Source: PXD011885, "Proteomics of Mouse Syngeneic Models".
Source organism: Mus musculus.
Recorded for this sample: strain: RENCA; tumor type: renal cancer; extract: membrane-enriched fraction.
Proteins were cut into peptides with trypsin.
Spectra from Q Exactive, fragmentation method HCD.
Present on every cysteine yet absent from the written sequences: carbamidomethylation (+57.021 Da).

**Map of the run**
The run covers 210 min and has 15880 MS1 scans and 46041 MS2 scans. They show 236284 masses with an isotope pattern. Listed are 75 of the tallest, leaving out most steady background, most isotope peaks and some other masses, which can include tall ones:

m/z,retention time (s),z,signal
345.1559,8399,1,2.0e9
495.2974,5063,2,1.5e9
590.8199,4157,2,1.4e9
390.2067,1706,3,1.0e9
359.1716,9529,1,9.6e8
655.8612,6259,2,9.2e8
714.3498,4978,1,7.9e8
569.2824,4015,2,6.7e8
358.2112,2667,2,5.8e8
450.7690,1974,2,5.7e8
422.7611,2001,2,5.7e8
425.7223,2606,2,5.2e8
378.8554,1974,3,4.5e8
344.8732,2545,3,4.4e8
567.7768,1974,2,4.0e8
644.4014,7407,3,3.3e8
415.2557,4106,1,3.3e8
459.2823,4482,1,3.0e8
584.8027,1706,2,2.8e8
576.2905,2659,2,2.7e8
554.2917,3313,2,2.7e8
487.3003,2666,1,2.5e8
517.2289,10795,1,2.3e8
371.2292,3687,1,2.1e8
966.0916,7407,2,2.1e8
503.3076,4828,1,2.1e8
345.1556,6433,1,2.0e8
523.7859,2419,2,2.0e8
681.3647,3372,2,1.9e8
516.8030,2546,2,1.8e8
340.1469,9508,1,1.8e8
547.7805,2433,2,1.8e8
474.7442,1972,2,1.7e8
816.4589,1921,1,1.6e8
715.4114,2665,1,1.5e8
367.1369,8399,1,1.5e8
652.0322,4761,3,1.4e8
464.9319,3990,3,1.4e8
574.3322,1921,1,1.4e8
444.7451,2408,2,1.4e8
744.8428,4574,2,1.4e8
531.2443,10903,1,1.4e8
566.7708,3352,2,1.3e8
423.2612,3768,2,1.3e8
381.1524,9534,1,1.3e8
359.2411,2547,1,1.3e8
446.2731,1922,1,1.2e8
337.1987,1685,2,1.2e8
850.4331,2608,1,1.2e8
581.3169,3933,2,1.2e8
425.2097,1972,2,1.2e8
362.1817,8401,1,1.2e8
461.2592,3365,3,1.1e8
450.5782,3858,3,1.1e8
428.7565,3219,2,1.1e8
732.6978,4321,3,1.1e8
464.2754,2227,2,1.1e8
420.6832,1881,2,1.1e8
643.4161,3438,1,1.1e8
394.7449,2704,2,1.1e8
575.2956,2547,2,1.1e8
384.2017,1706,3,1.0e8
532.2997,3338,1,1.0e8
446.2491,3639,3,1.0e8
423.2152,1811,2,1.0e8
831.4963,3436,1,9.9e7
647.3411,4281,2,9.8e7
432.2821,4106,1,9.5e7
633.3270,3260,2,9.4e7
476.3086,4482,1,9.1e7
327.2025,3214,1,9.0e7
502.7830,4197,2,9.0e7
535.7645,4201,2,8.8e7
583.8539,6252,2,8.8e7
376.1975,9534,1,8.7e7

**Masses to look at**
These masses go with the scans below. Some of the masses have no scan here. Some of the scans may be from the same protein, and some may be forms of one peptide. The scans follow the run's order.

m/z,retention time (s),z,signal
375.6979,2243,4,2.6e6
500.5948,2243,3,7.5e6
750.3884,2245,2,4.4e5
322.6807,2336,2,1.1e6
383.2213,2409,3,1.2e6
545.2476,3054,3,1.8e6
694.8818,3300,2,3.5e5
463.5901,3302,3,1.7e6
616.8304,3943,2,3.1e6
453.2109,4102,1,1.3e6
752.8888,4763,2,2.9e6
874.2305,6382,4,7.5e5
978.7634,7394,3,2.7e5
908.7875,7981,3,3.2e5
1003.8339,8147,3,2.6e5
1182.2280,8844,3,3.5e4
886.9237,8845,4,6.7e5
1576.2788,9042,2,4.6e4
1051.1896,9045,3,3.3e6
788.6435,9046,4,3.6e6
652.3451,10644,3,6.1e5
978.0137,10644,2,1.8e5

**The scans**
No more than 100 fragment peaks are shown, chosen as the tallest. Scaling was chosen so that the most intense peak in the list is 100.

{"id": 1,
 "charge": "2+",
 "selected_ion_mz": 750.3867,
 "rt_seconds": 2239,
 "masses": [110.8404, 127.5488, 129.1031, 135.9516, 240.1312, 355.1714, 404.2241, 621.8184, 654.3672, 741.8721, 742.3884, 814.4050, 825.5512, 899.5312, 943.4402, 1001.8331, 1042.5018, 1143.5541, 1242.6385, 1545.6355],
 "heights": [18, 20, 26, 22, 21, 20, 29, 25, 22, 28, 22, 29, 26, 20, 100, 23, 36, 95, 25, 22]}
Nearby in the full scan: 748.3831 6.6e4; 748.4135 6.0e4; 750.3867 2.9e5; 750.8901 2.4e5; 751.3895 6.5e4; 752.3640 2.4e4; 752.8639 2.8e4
Peak annotations: 404.2241: y4, 654.3672: y6, 814.4050: y7, 943.4402: y8, 1042.5018: y9, 1143.5541: y10, 1242.6385: y11, 621.8184: y11²⁺, 240.1312: b2-H2O, 741.8721: precursor-NH3²⁺
Suggested sequence: KEVTVECHIAGTR (0.99)
Protein: Sodium/potassium-transporting ATPase subunit beta-3 (Atp1b3, P97370)

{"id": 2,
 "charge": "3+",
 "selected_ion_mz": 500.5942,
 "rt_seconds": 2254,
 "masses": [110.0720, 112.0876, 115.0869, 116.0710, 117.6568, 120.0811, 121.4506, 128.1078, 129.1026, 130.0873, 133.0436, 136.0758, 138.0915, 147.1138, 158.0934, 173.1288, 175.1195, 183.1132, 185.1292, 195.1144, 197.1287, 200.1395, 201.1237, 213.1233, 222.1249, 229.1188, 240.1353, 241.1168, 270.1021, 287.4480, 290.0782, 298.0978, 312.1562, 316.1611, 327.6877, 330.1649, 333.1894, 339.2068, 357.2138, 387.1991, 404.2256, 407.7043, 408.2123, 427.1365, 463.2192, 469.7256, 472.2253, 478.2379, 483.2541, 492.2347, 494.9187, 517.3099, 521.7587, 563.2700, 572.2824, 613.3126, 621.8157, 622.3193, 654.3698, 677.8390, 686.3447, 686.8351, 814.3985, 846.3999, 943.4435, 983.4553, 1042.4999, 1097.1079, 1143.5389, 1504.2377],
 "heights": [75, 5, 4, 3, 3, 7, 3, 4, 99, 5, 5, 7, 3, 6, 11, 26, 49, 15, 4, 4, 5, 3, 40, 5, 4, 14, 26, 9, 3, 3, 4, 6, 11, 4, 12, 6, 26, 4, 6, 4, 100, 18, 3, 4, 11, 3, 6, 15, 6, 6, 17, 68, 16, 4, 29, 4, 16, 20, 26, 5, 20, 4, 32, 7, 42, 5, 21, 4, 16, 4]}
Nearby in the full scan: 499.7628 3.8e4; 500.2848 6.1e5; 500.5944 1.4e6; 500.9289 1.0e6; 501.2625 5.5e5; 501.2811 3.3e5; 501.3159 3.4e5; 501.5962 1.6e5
Same neutral mass as scan 1, at another charge and at about the same time. Recurring here: that scan's y4, y6, y7, y8 and y11²⁺.
Peak annotations: 175.1195: y1, 333.1894: y3, 404.2256: y4, 517.3099: y5, 654.3698: y6, 327.6877: y6²⁺, 814.3985: y7, 407.7043: y7²⁺, 943.4435: y8, 472.2253: y8²⁺, 521.7587: y9²⁺, 572.2824: y10²⁺, 621.8157: y11²⁺, 686.3447: y12²⁺, 357.2138: b3, 846.3999: b7, 983.4553: b8, 492.2347: b8²⁺, 158.0934: y1-NH3, 316.1611: y3-NH3, 387.1991: y4-NH3, 463.2192: y8-H2O²⁺, 240.1353: b2-H2O, 241.1168: b2-NH3, 339.2068: b3-H2O, 494.9187: precursor-NH3³⁺, 173.1288: internal-VT-CO, 183.1132: internal-VT-H2O, 185.1292: internal-IA, 201.1237: internal-VT, 229.1188: internal-EV, 270.1021: internal-CH-CO, 290.0782: internal-EC, 298.0978: internal-CH, 312.1562: internal-EVT-H2O, 330.1649: internal-EVT, 427.1365: internal-ECH, 110.0720: imm H, 112.0876: imm R-NH3, 133.0436: imm C(cam), 622.3193: y11²⁺ isotope
Suggested sequence: KEVTVECHIAGTR (0.99)
Protein: Sodium/potassium-transporting ATPase subunit beta-3 (Atp1b3, P97370)

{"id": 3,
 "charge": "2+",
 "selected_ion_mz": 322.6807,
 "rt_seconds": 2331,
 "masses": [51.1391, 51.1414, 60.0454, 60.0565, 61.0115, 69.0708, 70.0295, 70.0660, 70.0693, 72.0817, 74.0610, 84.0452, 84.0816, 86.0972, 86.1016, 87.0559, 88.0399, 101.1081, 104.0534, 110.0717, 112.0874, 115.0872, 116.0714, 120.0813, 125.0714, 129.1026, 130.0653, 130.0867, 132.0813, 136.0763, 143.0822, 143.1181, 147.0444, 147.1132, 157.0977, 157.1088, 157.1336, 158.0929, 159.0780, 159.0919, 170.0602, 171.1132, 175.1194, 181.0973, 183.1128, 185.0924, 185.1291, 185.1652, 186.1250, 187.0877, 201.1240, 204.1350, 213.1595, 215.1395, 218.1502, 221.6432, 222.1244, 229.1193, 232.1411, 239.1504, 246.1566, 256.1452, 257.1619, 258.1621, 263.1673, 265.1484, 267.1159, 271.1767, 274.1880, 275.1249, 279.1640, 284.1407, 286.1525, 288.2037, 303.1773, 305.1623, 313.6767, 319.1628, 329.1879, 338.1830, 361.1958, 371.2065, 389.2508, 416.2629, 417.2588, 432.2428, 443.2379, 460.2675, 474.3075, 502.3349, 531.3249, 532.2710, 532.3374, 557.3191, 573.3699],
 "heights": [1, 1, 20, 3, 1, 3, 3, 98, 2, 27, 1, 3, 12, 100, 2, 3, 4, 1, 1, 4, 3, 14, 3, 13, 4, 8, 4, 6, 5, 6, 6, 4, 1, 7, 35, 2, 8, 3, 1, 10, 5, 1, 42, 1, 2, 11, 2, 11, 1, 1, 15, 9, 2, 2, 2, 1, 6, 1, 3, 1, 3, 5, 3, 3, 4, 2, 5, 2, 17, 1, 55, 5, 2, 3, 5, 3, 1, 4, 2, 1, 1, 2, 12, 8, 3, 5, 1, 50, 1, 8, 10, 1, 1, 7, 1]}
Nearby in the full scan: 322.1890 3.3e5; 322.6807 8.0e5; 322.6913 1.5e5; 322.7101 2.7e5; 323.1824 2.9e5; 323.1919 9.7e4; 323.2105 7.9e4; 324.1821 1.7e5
Peak annotations: nothing assigned
Suggested sequence: no confident match

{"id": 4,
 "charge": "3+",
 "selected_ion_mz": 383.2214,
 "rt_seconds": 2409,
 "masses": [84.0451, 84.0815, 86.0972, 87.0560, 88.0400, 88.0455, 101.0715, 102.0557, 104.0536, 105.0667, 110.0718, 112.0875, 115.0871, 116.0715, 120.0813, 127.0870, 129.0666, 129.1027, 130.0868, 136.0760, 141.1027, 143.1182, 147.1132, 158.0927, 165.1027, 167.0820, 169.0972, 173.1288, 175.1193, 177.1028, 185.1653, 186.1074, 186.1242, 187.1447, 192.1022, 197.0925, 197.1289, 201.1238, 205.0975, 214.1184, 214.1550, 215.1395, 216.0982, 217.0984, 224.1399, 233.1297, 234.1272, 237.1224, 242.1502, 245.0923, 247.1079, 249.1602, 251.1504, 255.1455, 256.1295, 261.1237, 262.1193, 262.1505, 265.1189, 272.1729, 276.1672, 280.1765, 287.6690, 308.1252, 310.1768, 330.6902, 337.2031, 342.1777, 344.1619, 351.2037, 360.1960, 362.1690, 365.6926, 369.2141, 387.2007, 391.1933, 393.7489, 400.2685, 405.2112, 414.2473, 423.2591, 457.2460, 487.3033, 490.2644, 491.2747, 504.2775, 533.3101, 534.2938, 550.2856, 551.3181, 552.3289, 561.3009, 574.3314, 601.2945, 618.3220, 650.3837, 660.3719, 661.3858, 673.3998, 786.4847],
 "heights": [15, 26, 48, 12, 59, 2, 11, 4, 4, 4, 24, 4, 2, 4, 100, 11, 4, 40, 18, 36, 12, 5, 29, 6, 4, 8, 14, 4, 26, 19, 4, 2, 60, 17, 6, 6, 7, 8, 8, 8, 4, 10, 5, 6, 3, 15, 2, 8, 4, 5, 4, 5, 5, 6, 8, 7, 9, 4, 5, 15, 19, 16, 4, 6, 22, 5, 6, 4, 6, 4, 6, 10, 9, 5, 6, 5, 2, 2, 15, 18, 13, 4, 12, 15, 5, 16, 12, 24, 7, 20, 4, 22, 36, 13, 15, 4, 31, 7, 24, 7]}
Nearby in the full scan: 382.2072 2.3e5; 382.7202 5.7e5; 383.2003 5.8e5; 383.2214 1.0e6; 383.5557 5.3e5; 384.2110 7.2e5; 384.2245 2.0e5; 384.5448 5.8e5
Peak annotations: 175.1193: y1, 272.1729: y2, 400.2685: y3, 487.3033: y4, 287.6690: y5²⁺, 673.3998: y6, 337.2031: y6²⁺, 786.4847: y7, 393.7489: y7²⁺, 261.1237: b2, 362.1690: b3, 574.3314: b5, 158.0927: y1-NH3, 255.1455: y2-NH3, 344.1619: b3-H2O, 457.2460: b4-H2O, 233.1297: a2, 84.0815: imm K-NH3, 86.0972: imm L/I, 112.0875: imm R-NH3, 136.0760: imm Y
Suggested sequence: PYTIVSSKPR (0.90)

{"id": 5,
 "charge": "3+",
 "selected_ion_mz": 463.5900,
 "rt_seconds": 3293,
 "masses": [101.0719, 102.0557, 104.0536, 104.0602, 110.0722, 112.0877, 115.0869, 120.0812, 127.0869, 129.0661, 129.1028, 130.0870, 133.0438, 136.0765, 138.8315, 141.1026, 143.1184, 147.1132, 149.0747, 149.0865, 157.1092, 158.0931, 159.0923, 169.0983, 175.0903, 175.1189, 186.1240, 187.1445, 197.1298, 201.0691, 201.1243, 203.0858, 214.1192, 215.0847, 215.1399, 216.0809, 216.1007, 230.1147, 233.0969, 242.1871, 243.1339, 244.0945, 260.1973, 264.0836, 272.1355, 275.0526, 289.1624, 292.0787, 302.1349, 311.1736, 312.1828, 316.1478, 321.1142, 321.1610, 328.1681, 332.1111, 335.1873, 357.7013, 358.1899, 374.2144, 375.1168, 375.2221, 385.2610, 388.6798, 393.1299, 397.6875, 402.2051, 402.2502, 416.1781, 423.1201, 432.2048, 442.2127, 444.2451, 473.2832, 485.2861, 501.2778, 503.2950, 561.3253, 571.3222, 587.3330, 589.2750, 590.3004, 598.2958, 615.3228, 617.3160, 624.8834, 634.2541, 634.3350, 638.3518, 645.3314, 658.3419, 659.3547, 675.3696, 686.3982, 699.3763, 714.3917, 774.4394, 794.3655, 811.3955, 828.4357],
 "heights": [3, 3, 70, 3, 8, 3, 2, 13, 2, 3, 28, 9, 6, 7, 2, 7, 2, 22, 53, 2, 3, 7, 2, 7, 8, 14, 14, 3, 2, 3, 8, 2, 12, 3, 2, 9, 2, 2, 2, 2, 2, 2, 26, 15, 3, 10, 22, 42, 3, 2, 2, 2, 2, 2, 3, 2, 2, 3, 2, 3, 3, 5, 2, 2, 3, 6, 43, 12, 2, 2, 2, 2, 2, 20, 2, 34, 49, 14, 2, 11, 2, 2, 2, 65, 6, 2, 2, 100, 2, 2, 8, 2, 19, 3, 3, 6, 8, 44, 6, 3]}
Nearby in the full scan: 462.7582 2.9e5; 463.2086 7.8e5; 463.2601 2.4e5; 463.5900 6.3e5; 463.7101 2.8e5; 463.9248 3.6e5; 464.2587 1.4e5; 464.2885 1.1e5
Peak annotations: 147.1132: y1, 260.1973: y2, 375.2221: y3, 561.3253: y5, 675.3696: y6, 774.4394: y7, 501.2778: b5, 615.3228: b6, 714.3917: b7, 357.7013: b7²⁺, 828.4357: b8, 129.1028: y1-H2O, 130.0870: y1-NH3, 242.1871: y2-H2O, 444.2451: y4-H2O, 658.3419: y6-NH3, 598.2958: b6-NH3, 473.2832: a5, 686.3982: a7, 302.1349: internal-VSD, 416.1781: internal-NVSD, 112.0877: imm R-NH3
Suggested sequence: RSTGVNVNVSDLK (0.99)
Protein: Lysophospholipase D GDPD1 (Gdpd1, Q9CRY7)
Probable co-eluting peptide: MCMTLGGR (2+), giving 175.1189: y1, 289.1624: y3, 292.0787: b2, 402.2502: y4, 423.1201: b3, 503.2950: y5, 634.3350: y6, 794.3655: y7

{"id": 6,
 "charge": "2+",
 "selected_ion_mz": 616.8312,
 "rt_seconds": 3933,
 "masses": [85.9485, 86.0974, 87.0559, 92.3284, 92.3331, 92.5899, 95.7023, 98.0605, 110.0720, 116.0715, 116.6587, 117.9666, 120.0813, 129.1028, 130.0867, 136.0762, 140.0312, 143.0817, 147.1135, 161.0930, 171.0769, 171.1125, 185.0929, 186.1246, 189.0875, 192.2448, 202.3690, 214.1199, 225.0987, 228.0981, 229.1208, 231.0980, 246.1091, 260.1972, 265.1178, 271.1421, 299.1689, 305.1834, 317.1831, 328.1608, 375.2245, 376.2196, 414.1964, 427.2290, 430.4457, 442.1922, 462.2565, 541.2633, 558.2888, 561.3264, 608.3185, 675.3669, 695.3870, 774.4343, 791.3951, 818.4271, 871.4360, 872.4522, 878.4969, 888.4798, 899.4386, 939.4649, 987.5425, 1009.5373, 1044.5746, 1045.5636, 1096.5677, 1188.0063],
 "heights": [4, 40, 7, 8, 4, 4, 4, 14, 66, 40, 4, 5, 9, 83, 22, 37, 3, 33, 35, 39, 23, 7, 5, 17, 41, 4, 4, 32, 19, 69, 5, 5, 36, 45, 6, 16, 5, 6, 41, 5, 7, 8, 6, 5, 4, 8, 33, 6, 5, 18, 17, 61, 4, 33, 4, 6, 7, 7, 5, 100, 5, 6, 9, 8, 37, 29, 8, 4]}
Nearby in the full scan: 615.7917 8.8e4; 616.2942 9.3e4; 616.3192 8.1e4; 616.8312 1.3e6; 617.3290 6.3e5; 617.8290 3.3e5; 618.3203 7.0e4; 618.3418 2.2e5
Compared with scan 5, this peptide measures about 156.10 Da lighter. Recurring here: scan 5's y1, y2, y3, y5, y6 and y7. Moved by the same mass: that scan's b7 to 558.2888 (b6 here).
Peak annotations: 147.1135: y1, 260.1972: y2, 375.2245: y3, 462.2565: y4, 561.3264: y5, 675.3669: y6, 774.4343: y7, 888.4798: y8, 987.5425: y9, 1044.5746: y10, 189.0875: b2, 246.1091: b3, 558.2888: b6, 129.1028: y1-H2O, 130.0867: y1-NH3, 171.0769: b2-H2O, 228.0981: b3-H2O, 442.1922: b5-NH3, 541.2633: b6-NH3, 161.0930: a2, 608.3185: precursor-NH3²⁺, 186.1246: internal-VN-CO, 214.1199: internal-VN, 229.1208: internal-DL, 271.1421: internal-GVN, 328.1608: internal-NVN, 427.2290: internal-VNVN, 86.0974: imm L/I, 87.0559: imm N
Suggested sequence: STGVNVNVSDLK (0.99)
Protein: Lysophospholipase D GDPD1 (Gdpd1, Q9CRY7)
Probable co-eluting peptide: HSMLFIEASAK (2+), giving 225.0987: b2, 305.1834: y3, 376.2196: y4, 878.4969: y8, 1009.5373: y9, 1096.5677: y10

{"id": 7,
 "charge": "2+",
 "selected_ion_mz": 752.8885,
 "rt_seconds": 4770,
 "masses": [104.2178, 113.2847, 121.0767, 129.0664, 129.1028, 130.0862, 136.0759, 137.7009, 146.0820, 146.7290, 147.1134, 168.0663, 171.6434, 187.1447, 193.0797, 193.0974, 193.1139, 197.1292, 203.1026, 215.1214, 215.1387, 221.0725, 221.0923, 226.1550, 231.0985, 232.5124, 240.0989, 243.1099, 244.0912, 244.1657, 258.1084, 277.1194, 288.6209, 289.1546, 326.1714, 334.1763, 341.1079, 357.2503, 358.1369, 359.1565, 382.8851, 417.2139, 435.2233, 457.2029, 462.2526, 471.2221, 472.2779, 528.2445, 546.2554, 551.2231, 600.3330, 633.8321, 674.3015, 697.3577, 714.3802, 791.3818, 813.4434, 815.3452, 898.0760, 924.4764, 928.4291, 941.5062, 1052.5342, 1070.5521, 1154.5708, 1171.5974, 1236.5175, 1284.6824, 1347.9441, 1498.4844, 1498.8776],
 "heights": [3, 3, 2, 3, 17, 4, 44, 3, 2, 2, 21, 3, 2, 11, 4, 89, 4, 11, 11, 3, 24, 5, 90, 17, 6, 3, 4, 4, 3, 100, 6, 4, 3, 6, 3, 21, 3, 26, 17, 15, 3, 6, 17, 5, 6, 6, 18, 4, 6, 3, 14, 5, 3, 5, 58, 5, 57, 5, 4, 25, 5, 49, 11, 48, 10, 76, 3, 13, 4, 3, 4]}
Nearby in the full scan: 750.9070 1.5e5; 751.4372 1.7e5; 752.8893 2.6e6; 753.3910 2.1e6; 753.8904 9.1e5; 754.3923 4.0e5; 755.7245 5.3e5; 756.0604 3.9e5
Peak annotations: 147.1134: y1, 244.1657: y2, 357.2503: y3, 472.2779: y4, 600.3330: y5, 714.3802: y6, 813.4434: y7, 941.5062: y8, 1070.5521: y9, 1171.5974: y10, 1284.6824: y11, 221.0923: b2, 334.1763: b3, 435.2233: b4, 129.1028: y1-H2O, 130.0862: y1-NH3, 226.1550: y2-H2O, 697.3577: y6-NH3, 924.4764: y8-NH3, 462.2526: y8-H2O²⁺, 1052.5342: y9-H2O, 1154.5708: y10-NH3, 633.8321: y11-H2O²⁺, 417.2139: b4-H2O, 546.2554: b5-H2O, 193.0974: a2, 187.1447: internal-LT-CO, 197.1292: internal-LT-H2O, 203.1026: internal-TE-CO, 215.1387: internal-LT, 231.0985: internal-TE, 240.0989: internal-EQ-H2O, 243.1099: internal-NQ, 244.0912: internal-QD, 258.1084: internal-EQ, 326.1714: internal-DLP, 358.1369: internal-NQD, 359.1565: internal-TEQ, 457.2029: internal-VNQD, 471.2221: internal-EQVN, 136.0759: imm Y
Suggested sequence: GYLTEQVNQDLPK (0.99)
Protein: Phosphoenolpyruvate carboxykinase [GTP], mitochondrial (Pck2, Q8BH04)

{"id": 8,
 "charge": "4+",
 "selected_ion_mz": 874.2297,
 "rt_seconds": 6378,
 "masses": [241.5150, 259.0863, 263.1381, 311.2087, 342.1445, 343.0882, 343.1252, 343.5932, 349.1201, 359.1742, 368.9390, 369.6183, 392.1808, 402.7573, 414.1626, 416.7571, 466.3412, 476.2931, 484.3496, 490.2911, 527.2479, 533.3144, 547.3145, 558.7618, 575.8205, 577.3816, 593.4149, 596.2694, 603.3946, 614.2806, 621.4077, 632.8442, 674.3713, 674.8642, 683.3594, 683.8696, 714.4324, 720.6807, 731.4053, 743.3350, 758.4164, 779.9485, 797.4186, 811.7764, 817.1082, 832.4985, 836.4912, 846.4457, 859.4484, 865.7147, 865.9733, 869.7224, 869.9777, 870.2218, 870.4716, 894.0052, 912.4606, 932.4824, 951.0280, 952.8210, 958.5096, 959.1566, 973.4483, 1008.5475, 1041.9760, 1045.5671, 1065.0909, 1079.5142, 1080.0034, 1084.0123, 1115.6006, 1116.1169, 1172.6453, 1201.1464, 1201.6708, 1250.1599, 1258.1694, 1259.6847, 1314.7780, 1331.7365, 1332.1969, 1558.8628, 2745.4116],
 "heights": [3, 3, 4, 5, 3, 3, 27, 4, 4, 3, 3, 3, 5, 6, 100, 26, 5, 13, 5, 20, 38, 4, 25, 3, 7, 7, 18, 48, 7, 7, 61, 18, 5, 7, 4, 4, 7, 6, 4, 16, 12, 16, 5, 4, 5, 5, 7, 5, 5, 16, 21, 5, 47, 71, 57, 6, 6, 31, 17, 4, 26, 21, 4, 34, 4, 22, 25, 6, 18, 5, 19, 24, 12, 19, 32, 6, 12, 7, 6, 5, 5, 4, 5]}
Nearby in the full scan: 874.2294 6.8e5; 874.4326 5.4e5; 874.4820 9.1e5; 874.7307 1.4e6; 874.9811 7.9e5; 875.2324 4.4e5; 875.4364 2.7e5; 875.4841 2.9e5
Peak annotations: nothing assigned
Suggested sequence: unknown

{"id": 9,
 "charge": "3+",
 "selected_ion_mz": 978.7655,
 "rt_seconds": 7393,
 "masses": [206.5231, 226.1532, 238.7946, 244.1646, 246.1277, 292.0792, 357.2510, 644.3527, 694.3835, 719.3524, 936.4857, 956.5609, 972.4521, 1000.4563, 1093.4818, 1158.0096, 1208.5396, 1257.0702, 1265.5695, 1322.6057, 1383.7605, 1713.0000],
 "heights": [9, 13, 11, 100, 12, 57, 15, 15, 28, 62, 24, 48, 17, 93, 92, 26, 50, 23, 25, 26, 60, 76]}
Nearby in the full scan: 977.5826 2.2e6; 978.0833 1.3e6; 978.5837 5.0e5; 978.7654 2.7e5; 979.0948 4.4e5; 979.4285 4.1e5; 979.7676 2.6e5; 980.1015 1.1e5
Peak annotations: 936.4857: y7, 719.3524: y12²⁺, 1000.4563: y18²⁺, 1093.4818: y19²⁺, 1158.0096: y20²⁺, 1208.5396: y21²⁺, 1265.5695: y22²⁺, 292.0792: b2, 1257.0702: y22-NH3²⁺
Suggested sequence: MCINTEWGAFGDDGSLEDIRTEFDR (0.90)
Protein: Hexokinase-1 (Hk1, P17710)

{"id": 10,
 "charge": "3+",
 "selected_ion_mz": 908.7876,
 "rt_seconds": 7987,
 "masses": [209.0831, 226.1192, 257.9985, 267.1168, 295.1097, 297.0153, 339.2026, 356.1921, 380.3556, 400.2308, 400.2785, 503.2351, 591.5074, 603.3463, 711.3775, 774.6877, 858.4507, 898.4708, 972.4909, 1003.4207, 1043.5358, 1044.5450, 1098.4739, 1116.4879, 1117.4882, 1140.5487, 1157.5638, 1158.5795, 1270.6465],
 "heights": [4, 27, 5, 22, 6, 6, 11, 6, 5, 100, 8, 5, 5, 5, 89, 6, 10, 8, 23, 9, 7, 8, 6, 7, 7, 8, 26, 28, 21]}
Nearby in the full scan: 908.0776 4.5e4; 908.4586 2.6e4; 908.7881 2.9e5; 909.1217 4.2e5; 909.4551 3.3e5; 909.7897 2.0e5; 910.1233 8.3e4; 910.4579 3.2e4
Peak annotations: 400.2308: y3, 711.3775: y6, 356.1921: y6²⁺, 858.4507: y7, 972.4909: y8, 1043.5358: y9, 1157.5638: y10, 1270.6465: y11, 295.1097: b2, 1003.4207: b8, 1116.4879: b9, 1140.5487: y10-NH3, 1098.4739: b9-H2O, 267.1168: a2, 226.1192: internal-PQ, 339.2026: internal-LPQ, 1044.5450: y9 isotope, 1117.4882: b9 isotope
Suggested sequence: MYSYVTEELPQLINANFPVDPQR (0.90)
Protein: S-formylglutathione hydrolase (Esd, Q9R0P3)

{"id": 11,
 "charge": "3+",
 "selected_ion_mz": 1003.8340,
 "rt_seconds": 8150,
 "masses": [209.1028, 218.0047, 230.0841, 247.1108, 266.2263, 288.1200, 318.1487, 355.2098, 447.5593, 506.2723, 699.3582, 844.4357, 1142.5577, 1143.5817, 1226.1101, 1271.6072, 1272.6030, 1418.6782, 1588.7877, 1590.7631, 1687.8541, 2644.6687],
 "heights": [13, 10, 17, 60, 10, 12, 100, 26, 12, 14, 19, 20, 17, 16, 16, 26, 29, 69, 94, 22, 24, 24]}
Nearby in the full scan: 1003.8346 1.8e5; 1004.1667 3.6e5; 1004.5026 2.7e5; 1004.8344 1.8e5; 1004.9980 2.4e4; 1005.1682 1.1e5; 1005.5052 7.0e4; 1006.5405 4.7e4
Peak annotations: 355.2098: y3, 699.3582: y6, 1142.5577: y10, 1271.6072: y11, 1418.6782: y12, 1588.7877: y14, 1687.8541: y15, 844.4357: y15²⁺, 1226.1101: y22²⁺, 247.1108: b2, 318.1487: b3, 209.1028: internal-HA, 288.1200: internal-EAS, 1272.6030: y11 isotope
Suggested sequence: VM[+15.9949]ALQEASEAYLVGLFEDTNLCAIHAK (0.90)
Protein: Histone H3.2 (H3c2, P84228)

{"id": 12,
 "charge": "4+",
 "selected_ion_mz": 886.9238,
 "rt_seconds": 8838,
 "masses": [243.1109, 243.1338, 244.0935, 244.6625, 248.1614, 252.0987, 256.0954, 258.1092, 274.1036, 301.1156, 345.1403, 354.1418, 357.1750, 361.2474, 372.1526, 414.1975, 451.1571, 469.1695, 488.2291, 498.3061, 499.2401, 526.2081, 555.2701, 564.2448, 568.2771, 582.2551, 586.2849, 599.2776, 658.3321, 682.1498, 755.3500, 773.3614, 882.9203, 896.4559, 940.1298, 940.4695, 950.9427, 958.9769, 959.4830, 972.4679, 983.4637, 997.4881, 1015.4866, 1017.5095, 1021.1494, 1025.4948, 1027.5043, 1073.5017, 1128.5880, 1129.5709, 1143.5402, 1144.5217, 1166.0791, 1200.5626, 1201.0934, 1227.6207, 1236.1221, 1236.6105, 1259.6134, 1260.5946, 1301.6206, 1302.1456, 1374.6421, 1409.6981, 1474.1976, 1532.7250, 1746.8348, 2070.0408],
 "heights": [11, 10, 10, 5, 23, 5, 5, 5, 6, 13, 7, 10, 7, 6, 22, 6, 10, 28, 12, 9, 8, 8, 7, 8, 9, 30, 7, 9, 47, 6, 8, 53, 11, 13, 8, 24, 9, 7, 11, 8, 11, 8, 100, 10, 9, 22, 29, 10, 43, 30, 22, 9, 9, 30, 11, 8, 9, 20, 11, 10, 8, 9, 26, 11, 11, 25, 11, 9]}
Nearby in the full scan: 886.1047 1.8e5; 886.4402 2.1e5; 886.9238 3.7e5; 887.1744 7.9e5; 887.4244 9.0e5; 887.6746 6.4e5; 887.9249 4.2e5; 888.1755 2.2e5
Peak annotations: 248.1614: y2, 361.2474: y3, 498.3061: y4, 658.3321: y5, 773.3614: y6, 1015.4866: y8, 1128.5880: y9, 1259.6134: y10, 1374.6421: y11, 1532.7250: y13, 1746.8348: y15, 958.9769: y17²⁺, 1027.5043: y18²⁺, 1236.1221: y22²⁺, 1301.6206: y23²⁺, 243.1109: b4, 372.1526: b5, 599.2776: b7, 1143.5402: b23²⁺, 755.3500: y6-H2O, 997.4881: y8-H2O, 499.2401: y8-H2O²⁺, 354.1418: b5-H2O, 469.1695: b6-NH3, 582.2551: b7-NH3, 243.1338: internal-LE, 244.0935: internal-EN, 256.0954: internal-GTD-H2O, 258.1092: internal-AGE, 274.1036: internal-GTD, 301.1156: internal-GEN, 345.1403: internal-ENT, 357.1750: internal-ENL, 414.1975: internal-GENL, 526.2081: internal-LDCH, 959.4830: y17²⁺ isotope
Suggested sequence: GGAGENLENTMAAFQHAVTIGTDMLELDCHITK (0.99)
Protein: Lysophospholipase D GDPD1 (Gdpd1, Q9CRY7)

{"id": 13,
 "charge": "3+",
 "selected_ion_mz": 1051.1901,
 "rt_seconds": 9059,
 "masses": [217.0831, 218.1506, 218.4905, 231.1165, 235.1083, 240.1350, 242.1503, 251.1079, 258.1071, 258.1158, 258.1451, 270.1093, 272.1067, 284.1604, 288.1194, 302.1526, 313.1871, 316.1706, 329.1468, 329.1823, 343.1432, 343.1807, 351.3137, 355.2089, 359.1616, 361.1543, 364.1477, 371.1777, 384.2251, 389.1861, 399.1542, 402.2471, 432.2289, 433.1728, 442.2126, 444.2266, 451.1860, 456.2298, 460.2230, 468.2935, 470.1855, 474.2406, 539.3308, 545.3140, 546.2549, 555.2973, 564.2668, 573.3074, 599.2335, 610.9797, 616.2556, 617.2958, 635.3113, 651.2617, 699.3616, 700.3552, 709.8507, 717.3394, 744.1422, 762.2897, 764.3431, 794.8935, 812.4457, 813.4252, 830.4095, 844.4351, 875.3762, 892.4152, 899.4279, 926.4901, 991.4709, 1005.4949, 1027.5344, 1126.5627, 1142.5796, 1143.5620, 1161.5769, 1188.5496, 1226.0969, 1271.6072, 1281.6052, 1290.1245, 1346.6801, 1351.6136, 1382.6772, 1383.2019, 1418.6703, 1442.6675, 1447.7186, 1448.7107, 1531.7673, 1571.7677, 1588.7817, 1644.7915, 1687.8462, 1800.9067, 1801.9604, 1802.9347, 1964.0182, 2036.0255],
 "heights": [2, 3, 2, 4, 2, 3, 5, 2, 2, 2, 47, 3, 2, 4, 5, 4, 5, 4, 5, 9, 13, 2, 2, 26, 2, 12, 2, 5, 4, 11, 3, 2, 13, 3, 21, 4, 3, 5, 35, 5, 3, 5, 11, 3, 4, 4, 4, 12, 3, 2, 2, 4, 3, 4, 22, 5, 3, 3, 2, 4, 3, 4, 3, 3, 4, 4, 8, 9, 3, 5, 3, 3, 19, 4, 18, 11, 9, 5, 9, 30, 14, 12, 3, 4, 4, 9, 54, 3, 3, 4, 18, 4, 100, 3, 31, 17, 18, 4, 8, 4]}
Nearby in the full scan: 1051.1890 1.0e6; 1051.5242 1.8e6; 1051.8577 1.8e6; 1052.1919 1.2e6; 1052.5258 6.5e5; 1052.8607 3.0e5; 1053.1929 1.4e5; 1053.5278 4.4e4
Relative to scan 11, the neutral mass is about 142.07 Da heavier. Shared peaks include that scan's y3, y6, y11, y12, y14, y15, y15²⁺ and y22²⁺. Shifted by that mass: that scan's b2 to 389.1861 (b4 here), b3 to 460.2230 (b5 here).
Peak annotations: 218.1506: y2, 355.2089: y3, 468.2935: y4, 539.3308: y5, 699.3616: y6, 812.4457: y7, 926.4901: y8, 1027.5344: y9, 1271.6072: y11, 1418.6703: y12, 1531.7673: y13, 1588.7817: y14, 794.8935: y14²⁺, 1687.8462: y15, 844.4351: y15²⁺, 1161.5769: y21²⁺, 1226.0969: y22²⁺, 1290.1245: y23²⁺, 1346.6801: y24²⁺, 1447.7186: y26²⁺, 258.1451: b3, 389.1861: b4, 460.2230: b5, 573.3074: b6, 830.4095: b8, 1188.5496: b12, 1351.6136: b13, 1571.7677: y14-NH3, 1281.6052: y23-NH3²⁺, 240.1350: b3-H2O, 371.1777: b4-H2O, 442.2126: b5-H2O, 555.2973: b6-H2O, 432.2289: a5, 545.3140: a6, 217.0831: internal-SE, 231.1165: internal-VM, 235.1083: internal-AY, 242.1503: internal-LQ, 258.1071: internal-QE, 270.1093: internal-EAS-H2O, 288.1194: internal-EAS, 302.1526: internal-AVM, 313.1871: internal-ALQ, 316.1706: internal-MAL, 329.1468: internal-QEA, 329.1823: internal-TNL, 364.1477: internal-EAY, 444.2266: internal-MALQ, 451.1860: internal-SEAY
Suggested sequence: SAVMALQEASEAYLVGLFEDTNLCAIHAK (0.99)
Protein: Histone H3.2 (H3c2, P84228)

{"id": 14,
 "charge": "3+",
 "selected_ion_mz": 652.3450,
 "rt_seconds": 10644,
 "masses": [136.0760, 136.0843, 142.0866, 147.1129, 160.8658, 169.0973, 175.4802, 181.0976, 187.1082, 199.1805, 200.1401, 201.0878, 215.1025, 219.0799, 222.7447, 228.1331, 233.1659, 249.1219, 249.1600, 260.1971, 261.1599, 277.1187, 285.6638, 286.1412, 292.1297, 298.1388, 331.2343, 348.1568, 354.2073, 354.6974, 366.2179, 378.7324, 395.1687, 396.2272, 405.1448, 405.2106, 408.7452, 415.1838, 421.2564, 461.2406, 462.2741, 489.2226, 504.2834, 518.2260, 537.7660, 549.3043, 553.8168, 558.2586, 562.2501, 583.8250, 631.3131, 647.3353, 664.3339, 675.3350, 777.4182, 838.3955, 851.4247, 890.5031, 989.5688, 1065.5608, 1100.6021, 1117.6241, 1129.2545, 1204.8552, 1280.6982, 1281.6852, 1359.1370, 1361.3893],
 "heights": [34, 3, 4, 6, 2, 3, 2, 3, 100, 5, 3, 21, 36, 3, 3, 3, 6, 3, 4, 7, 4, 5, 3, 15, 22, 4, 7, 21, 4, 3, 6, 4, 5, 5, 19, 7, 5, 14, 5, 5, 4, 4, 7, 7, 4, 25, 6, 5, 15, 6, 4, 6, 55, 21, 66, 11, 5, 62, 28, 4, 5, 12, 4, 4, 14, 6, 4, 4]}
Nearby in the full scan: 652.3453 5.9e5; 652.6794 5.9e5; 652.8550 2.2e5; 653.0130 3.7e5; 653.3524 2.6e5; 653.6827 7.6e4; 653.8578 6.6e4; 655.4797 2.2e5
Peak annotations: 147.1129: y1, 260.1971: y2, 331.2343: y3, 462.2741: y4, 549.3043: y5, 664.3339: y6, 777.4182: y7, 890.5031: y8, 989.5688: y9, 1117.6241: y10, 1280.6982: y11, 215.1025: b2, 286.1412: b3, 415.1838: b4, 562.2501: b5, 675.3350: b6, 838.3955: b7, 1100.6021: y10-NH3, 187.1082: a2, 200.1401: internal-QV-CO, 201.0878: internal-AE, 219.0799: internal-SM, 228.1331: internal-QV, 233.1659: internal-FL-CO, 249.1219: internal-EF-CO, 261.1599: internal-FL, 277.1187: internal-EF, 292.1297: internal-YQ, 348.1568: internal-AEF, 405.1448: internal-DSMA, 405.2106: internal-LYQ, 461.2406: internal-AEFL, 504.2834: internal-LYQV, 136.0760: imm Y
Suggested sequence: DVAEFLYQVLIDSMALK (0.99)
Protein: Signal recognition particle receptor subunit beta (Srprb, P47758)

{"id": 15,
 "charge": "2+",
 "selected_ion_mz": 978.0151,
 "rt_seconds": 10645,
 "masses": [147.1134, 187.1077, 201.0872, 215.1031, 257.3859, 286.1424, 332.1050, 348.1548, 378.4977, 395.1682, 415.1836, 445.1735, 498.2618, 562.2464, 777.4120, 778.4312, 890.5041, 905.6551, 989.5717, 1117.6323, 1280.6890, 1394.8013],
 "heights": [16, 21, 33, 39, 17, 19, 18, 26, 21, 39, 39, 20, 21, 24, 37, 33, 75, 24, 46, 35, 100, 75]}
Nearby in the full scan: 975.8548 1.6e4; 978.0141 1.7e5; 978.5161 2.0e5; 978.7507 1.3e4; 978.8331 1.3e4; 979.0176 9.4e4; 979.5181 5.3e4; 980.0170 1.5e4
The same neutral mass as scan 14, at another charge and at about the same time. Shared peaks include scan 14's b4, b5, y1, y7, y8, y9, y10 and y11.
Peak annotations: 147.1134: y1, 777.4120: y7, 890.5041: y8, 989.5717: y9, 1117.6323: y10, 1280.6890: y11, 215.1031: b2, 286.1424: b3, 415.1836: b4, 562.2464: b5, 187.1077: a2, 201.0872: internal-AE, 348.1548: internal-AEF
Suggested sequence: DVAEFLYQVLIDSMALK (0.99)
Protein: Signal recognition particle receptor subunit beta (Srprb, P47758)

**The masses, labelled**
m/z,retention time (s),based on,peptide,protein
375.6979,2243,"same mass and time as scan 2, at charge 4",KEVTVECHIAGTR,Atp1b3
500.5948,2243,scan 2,KEVTVECHIAGTR,Atp1b3
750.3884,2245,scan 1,KEVTVECHIAGTR,Atp1b3
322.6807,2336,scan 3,unknown,-
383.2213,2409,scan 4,PYTIVSSKPR,-
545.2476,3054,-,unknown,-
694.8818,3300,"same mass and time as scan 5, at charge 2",RSTGVNVNVSDLK,Gdpd1
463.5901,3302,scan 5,RSTGVNVNVSDLK,Gdpd1
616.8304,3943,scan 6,STGVNVNVSDLK,Gdpd1
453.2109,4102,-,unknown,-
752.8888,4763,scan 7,GYLTEQVNQDLPK,Pck2
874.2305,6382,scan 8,unknown,-
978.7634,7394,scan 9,MCINTEWGAFGDDGSLEDIRTEFDR,Hk1
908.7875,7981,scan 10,MYSYVTEELPQLINANFPVDPQR,Esd
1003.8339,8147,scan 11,VM[+15.9949]ALQEASEAYLVGLFEDTNLCAIHAK,H3c2
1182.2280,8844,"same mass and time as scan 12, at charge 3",GGAGENLENTMAAFQHAVTIGTDMLELDCHITK,Gdpd1
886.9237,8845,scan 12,GGAGENLENTMAAFQHAVTIGTDMLELDCHITK,Gdpd1
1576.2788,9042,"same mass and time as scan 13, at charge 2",SAVMALQEASEAYLVGLFEDTNLCAIHAK,H3c2
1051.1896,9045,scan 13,SAVMALQEASEAYLVGLFEDTNLCAIHAK,H3c2
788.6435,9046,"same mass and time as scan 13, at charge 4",SAVMALQEASEAYLVGLFEDTNLCAIHAK,H3c2
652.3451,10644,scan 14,DVAEFLYQVLIDSMALK,Srprb
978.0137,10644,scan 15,DVAEFLYQVLIDSMALK,Srprb

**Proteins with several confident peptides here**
- Scans 5, 6 and 12: 3 peptides of Lysophospholipase D GDPD1 (Gdpd1, Q9CRY7). These scans cover residues 47-79 and 93-105 of its 314 residues.
- Scans 11 and 13: 2 peptides of Histone H3.2 (H3c2, P84228). These scans cover residues 88-116 of its 136 residues.